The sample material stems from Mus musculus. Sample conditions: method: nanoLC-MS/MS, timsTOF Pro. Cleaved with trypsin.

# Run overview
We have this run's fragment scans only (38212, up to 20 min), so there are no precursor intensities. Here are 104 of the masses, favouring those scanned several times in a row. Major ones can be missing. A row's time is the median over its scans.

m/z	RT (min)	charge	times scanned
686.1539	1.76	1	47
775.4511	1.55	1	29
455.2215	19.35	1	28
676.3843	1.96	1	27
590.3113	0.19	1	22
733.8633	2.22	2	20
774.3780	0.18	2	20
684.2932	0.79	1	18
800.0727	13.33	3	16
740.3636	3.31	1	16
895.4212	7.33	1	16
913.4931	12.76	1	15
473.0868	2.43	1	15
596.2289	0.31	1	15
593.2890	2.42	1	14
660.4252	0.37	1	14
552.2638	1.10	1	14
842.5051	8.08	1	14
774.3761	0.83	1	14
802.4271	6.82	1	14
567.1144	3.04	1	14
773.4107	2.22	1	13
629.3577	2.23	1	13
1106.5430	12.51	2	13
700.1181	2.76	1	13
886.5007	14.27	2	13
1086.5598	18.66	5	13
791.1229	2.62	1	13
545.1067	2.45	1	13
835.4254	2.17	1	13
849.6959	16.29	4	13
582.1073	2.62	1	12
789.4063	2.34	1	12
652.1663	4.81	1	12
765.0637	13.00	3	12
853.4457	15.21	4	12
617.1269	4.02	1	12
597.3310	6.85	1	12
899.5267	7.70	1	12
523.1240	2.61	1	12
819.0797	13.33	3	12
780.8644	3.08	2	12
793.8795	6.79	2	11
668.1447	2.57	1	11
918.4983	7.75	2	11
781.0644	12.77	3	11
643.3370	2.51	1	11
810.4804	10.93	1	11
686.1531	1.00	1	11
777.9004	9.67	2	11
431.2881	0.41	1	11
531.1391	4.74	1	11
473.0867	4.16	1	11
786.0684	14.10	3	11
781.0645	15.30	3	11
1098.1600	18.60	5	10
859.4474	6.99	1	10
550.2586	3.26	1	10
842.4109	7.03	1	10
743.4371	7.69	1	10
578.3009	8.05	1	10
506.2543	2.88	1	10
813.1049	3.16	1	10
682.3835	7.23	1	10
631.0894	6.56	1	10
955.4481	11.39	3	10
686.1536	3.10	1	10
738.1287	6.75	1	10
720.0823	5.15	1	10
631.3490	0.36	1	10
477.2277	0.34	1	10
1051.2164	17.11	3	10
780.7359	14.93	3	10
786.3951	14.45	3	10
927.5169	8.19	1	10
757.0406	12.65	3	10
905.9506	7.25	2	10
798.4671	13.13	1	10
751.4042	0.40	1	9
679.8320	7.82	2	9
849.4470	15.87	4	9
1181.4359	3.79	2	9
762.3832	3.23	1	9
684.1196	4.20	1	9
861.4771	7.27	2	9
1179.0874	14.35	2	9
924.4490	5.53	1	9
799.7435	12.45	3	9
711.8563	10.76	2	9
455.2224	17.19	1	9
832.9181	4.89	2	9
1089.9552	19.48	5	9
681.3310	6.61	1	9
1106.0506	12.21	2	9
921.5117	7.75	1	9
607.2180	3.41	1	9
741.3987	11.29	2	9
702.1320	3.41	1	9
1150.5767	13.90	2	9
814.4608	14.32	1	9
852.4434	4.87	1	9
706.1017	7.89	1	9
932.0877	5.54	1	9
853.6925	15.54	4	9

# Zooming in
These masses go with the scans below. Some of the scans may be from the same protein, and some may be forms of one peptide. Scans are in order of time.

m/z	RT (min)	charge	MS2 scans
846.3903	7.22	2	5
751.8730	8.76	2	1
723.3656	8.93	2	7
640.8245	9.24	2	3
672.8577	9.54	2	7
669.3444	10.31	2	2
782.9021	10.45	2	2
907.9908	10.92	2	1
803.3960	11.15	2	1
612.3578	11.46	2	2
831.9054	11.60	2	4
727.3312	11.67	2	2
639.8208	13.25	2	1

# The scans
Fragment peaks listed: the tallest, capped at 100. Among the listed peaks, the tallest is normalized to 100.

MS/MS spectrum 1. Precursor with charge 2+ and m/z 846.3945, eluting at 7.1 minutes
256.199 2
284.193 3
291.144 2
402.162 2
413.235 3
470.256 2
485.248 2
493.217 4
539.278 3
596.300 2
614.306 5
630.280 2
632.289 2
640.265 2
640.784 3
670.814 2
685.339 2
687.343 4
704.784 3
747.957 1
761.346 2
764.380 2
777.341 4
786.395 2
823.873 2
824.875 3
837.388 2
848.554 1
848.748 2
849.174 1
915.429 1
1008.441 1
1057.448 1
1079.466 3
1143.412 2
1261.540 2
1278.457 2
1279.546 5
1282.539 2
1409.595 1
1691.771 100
Top hit: [Carbamidomethyl]-ILEGSGATEFHC[Carbamidomethyl]SAR (highly likely)
Annotation: a2 256.199, b2 284.193, b3 413.235, b4 470.256, y4 493.217, b5-18 539.278, b6-18 596.300, b6 614.306, y5 630.280, y12^2 640.265, b7 685.339, y13^2 704.784, y14^2 761.346, y6 777.341, b8 786.395, prec-18^2 837.388, b9 915.429, y12-18 1261.540, y12 1279.546, prec 1691.771

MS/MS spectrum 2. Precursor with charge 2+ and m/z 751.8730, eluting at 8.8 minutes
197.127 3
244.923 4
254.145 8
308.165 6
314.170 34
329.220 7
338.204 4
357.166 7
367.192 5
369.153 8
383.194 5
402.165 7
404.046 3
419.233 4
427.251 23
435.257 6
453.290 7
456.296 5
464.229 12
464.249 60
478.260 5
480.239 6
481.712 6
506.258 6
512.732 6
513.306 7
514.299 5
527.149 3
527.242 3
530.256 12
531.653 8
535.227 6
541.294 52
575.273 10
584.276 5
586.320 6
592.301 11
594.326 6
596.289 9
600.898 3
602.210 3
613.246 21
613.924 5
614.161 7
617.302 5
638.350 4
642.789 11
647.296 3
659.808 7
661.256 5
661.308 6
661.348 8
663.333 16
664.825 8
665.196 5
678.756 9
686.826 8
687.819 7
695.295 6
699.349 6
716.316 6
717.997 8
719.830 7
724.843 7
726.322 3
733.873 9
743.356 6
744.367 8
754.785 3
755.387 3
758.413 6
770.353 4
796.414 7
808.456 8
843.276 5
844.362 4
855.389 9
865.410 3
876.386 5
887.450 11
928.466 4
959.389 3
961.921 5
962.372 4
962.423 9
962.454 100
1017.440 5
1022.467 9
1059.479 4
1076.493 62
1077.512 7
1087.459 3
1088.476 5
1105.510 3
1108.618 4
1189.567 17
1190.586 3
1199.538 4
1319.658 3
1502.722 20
Top hit: no peptide assigned

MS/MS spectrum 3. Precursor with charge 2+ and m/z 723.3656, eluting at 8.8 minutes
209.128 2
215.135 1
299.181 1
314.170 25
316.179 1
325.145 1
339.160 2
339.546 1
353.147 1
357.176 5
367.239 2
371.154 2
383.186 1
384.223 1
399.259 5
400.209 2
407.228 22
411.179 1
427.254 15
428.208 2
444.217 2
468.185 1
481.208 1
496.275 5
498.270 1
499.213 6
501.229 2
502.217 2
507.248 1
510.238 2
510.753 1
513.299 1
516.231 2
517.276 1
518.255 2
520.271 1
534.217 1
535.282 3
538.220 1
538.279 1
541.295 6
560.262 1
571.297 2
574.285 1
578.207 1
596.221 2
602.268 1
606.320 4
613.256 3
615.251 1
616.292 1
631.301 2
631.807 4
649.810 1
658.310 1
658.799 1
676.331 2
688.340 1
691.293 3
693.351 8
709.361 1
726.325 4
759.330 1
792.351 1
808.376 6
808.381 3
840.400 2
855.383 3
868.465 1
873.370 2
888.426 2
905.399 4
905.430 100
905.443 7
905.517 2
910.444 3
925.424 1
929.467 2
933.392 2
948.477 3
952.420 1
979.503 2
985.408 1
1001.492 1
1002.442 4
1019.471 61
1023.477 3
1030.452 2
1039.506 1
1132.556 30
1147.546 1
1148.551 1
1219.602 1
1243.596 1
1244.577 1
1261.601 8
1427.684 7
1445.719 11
Top hit: AIEINPDSAQPYK (almost certain)
Annotation: b3 314.170, int. EIN 357.176, int. PDSA 371.154, a4 399.259, y3 407.228, b4 427.254, y8-18^2 444.217, int. PDSAQ 499.213, y9-18^2 501.229, y9^2 510.238, a5 513.299, y4-18 517.276, y4-17 518.255, y4 535.282, b5 541.295, y5 606.320, y11^2 631.301, y6-17 676.331, y6 693.351, y7 808.381, b8 840.400, y8 905.430, y9-17 1002.442, y9 1019.471, b10 1039.506, y10 1132.556, y11-18 1243.596, y11-17 1244.577, y11 1261.601, prec 1445.719

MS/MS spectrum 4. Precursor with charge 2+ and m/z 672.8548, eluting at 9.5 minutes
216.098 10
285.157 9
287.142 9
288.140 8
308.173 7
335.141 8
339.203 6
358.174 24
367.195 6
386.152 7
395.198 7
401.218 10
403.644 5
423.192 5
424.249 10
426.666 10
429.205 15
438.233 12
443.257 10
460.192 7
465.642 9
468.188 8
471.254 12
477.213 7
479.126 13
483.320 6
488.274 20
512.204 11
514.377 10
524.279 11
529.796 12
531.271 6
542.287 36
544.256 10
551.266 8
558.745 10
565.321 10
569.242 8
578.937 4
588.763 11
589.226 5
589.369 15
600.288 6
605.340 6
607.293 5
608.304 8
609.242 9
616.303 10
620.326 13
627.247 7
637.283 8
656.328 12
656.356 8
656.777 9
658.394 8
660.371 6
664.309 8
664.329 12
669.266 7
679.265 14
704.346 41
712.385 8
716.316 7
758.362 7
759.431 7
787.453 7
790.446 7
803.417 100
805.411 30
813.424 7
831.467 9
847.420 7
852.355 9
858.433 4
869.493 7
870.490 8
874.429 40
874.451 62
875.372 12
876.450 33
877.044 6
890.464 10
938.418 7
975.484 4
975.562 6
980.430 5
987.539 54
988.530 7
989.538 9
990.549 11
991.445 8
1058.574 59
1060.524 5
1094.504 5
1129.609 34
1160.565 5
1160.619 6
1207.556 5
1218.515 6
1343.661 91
Top hit: SQAALAVNIC[Carbamidomethyl]AAR (almost certain)
Annotation: b2 216.098, int. AVN 285.157, b4 358.174, a5 443.257, y4-17 460.192, b5 471.254, b6-18 524.279, y10^2 529.796, b6 542.287, y6 704.346, y7 803.417, y8 874.451, y9 987.539, y10 1058.574, y11 1129.609

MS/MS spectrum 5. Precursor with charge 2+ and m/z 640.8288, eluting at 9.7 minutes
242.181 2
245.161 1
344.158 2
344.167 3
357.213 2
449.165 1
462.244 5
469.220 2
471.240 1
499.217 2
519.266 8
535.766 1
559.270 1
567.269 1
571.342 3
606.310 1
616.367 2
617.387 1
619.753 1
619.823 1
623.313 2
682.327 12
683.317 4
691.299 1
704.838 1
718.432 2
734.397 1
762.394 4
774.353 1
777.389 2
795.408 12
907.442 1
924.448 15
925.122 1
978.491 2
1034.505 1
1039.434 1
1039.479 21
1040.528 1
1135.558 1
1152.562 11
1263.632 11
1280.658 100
Top hit: KLDELYGTWR (almost certain)
Annotation: b2 242.181, y2-17 344.167, b3 357.213, y3 462.244, b4-17 469.220, int. LDEL 471.240, y4 519.266, y5 682.327, b6 762.394, y6-18 777.389, y6 795.408, y7-17 907.442, y7 924.448, y8 1039.479, y9-17 1135.558, y9 1152.562, prec 1280.658

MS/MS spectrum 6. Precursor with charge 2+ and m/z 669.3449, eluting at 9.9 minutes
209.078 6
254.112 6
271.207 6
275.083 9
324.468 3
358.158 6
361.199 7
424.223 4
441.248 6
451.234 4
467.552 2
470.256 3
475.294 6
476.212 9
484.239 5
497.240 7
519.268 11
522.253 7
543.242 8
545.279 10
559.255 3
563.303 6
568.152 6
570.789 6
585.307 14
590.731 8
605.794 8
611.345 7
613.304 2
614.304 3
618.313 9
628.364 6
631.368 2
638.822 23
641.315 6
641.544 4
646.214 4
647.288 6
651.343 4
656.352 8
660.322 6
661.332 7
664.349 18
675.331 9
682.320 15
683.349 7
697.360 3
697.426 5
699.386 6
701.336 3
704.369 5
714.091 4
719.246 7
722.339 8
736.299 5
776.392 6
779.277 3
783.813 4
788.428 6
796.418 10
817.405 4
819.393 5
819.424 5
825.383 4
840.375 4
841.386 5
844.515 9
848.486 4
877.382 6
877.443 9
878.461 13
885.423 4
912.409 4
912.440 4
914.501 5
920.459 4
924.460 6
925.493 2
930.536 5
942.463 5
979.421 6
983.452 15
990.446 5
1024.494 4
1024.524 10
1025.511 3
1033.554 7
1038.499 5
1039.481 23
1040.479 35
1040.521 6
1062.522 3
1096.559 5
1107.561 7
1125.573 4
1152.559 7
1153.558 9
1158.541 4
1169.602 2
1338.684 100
Top hit: K[Carbamidomethyl]LDELYGTWR (less likely) / [Carbamidomethyl]-KLDELYGTWR (less likely)
Annotation for the first candidate: y2 361.199, y4 519.268, a5 628.364, b5 656.352, y5 682.320, b6 819.424, y7 924.460, y8 1039.481, y9 1152.559, y9+i 1153.558

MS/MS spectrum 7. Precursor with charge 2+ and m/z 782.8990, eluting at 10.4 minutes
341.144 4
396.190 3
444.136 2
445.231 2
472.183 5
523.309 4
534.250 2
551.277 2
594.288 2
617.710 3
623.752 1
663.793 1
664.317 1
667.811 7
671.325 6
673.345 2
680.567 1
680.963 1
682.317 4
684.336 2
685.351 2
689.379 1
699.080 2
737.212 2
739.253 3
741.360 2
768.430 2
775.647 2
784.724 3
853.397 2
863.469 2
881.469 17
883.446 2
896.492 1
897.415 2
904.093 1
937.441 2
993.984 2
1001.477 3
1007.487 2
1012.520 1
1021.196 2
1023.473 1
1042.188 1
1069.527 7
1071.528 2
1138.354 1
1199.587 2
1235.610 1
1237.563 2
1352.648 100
Top hit: IVPGEGMPLPENPSK (highly likely)
Annotation: int. PEN 341.144, int. PGEGM 472.183, int. PLPEN 551.277, y13-18^2 667.811, y6 671.325, b7 684.336, y8-18 863.469, y8 881.469, y9 1012.520, y10 1069.527, y13 1352.648

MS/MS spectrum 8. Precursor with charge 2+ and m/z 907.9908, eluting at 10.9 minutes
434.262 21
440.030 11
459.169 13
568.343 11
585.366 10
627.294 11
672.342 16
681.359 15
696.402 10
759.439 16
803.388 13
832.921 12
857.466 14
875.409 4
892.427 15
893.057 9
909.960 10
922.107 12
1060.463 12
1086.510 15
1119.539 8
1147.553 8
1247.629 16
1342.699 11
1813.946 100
Top hit: INNIIQNINNTESTVK (highly likely)
Annotation: y4 434.262, b5 568.343, y12-17^2 672.342, b6 696.402, y8-17 875.409, y8 892.427, y11 1247.629, y12-18 1342.699

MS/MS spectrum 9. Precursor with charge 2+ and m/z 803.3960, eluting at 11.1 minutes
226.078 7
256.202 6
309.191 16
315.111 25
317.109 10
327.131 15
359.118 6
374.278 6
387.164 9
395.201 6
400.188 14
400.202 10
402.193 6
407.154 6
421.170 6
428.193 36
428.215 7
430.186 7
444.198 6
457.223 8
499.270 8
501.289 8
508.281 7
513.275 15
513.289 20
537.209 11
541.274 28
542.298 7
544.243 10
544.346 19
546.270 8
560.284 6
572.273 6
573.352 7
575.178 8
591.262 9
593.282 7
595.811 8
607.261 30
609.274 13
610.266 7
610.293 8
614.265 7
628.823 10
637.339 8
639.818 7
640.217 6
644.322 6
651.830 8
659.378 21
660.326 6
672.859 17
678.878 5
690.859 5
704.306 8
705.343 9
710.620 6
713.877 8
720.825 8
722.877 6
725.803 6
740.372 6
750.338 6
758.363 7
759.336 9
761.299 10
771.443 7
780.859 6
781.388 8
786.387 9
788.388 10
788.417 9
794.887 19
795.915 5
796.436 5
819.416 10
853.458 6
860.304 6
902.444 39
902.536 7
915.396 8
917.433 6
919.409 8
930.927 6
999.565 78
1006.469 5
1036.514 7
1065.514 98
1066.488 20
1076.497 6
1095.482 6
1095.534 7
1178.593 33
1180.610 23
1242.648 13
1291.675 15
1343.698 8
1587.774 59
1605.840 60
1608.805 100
Top hit: GPC[Carbamidomethyl]IIYNEDNGIIK (almost certain)
Annotation: b3 315.111, int. NED 359.118, int. YNE 407.154, b4 428.193, b5 541.274, y5 544.346, y11-18^2 637.339, y6 659.378, y7 788.417, prec-17^2 794.887, y8 902.444, y9 1065.514, y10 1178.593, y11 1291.675
Probably mixed in: YVTNEPVTEAEILK (2+, m/z 803.42): y5 573.352, y9 999.565, y11 1242.648, y12 1343.698

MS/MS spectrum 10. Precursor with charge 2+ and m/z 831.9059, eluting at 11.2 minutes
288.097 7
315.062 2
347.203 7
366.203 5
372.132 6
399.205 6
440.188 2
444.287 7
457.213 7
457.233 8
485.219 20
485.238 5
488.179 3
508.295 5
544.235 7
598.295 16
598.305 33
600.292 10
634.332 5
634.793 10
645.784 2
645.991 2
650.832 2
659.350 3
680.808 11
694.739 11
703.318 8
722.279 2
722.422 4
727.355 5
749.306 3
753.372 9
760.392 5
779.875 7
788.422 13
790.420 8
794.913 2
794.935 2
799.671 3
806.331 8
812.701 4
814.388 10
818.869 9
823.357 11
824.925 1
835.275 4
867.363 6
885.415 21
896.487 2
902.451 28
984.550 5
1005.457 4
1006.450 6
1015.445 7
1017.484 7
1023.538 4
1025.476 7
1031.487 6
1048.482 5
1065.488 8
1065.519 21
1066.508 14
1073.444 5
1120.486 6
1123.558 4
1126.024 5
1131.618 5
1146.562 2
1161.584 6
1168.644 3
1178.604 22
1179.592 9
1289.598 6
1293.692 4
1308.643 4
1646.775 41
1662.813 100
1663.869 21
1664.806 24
Top hit: [Carbamidomethyl]-GPC[Carbamidomethyl]IIYNEDNGIIK (about even)
Annotation: b3 372.132, b4 485.219, b5 598.305, y7 788.422, y8-17 885.415, y8 902.451, y9-17 1048.482, y9 1065.519, y10-17 1161.584, y10 1178.604, prec 1662.813

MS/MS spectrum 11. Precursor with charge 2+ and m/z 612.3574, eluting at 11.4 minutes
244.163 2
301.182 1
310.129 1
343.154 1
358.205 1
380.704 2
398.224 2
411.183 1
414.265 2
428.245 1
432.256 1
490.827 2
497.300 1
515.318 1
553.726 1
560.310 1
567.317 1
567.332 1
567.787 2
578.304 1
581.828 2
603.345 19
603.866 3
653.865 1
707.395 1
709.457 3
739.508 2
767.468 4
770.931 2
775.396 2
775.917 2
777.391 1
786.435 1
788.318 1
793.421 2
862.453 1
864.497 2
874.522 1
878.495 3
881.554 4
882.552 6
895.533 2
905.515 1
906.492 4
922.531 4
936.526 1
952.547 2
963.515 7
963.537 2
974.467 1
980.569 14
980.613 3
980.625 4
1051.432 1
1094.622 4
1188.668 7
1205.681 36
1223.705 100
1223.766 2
Top hit: QDVLRPTLGPK (almost certain)
Annotation: y2 244.163, y3 301.182, y4 414.265, y5-18 497.300, y5 515.318, prec-18^2 603.345, b7-17 793.421, y8 881.554, b8-18 905.515, b8-17 906.492, b9-17 963.537, b9 980.569, y9 980.625, prec 1223.705

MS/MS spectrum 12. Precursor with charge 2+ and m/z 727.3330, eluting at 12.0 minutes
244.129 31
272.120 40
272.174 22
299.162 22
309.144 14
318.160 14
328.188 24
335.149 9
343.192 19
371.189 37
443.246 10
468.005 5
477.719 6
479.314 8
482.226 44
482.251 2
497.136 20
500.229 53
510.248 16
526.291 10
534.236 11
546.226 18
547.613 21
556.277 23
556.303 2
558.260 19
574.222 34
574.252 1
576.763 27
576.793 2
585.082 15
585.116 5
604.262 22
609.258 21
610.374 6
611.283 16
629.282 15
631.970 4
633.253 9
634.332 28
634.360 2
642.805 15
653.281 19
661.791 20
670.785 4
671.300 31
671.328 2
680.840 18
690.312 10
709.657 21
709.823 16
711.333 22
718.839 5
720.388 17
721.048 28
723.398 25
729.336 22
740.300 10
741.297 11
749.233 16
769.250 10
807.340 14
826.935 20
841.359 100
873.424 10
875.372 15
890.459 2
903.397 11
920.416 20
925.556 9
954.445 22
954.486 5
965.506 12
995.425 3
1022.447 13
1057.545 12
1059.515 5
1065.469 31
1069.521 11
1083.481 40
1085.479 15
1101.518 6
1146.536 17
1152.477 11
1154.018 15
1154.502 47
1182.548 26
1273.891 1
Top hit: none found

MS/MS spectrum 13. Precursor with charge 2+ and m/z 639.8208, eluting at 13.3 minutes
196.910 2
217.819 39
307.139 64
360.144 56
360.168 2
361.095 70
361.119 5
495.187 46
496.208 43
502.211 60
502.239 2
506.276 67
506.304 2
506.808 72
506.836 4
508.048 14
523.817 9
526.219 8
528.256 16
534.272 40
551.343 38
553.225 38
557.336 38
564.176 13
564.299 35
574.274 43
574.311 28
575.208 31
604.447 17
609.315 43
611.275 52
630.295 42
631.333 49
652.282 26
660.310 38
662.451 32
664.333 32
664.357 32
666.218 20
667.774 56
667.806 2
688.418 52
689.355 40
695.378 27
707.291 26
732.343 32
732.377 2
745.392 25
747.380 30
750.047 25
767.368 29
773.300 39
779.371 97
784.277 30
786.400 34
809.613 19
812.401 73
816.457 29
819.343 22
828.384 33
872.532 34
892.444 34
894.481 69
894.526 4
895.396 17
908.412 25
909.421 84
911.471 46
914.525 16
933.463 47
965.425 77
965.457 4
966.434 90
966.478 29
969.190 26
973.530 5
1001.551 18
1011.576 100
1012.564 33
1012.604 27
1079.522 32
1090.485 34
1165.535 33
Top hit: LSLGEDPFLC[Carbamidomethyl]K (highly likely)
Annotation: y2 307.139, y10-18^2 574.274, y5 664.357, y6 779.371, y7 908.412, y8 965.425, y8+i 966.434, y10 1165.535

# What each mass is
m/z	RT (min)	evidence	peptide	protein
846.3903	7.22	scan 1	[Carbamidomethyl]-ILEGSGATEFHC[Carbamidomethyl]SAR	Cutc
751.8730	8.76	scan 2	unlabelled	-
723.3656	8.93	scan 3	AIEINPDSAQPYK	St13
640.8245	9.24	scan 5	KLDELYGTWR	Rpl4
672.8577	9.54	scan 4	SQAALAVNIC[Carbamidomethyl]AAR	Cct6b
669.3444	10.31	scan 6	K[Carbamidomethyl]LDELYGTWR (only a guess)	Rpl4, if the peptide is right
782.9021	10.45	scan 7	IVPGEGMPLPENPSK	Dnajb13
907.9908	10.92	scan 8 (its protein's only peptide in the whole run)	INNIIQNINNTESTVK	Smco2 (rests on one peptide)
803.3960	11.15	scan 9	GPC[Carbamidomethyl]IIYNEDNGIIK	Rpl4
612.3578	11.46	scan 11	QDVLRPTLGPK	Cct6b
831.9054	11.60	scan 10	[Carbamidomethyl]-GPC[Carbamidomethyl]IIYNEDNGIIK (only a guess)	Rpl4, if the peptide is right
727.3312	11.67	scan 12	unlabelled	-
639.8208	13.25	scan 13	LSLGEDPFLC[Carbamidomethyl]K	Dnai3

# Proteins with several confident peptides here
- Scans 4 and 11: 2 peptides of T-complex protein 1 subunit zeta-2 (Cct6b, Q61390). These scans cover residues 16-28 and 31-41 of its 531 residues.
- Scans 5 and 9: 2 peptides of Large ribosomal subunit protein uL4 (Rpl4, Q9D8E6). These scans cover residues 206-219 and 259-268 of its 419 residues. Scans 6 and 10 may belong here too.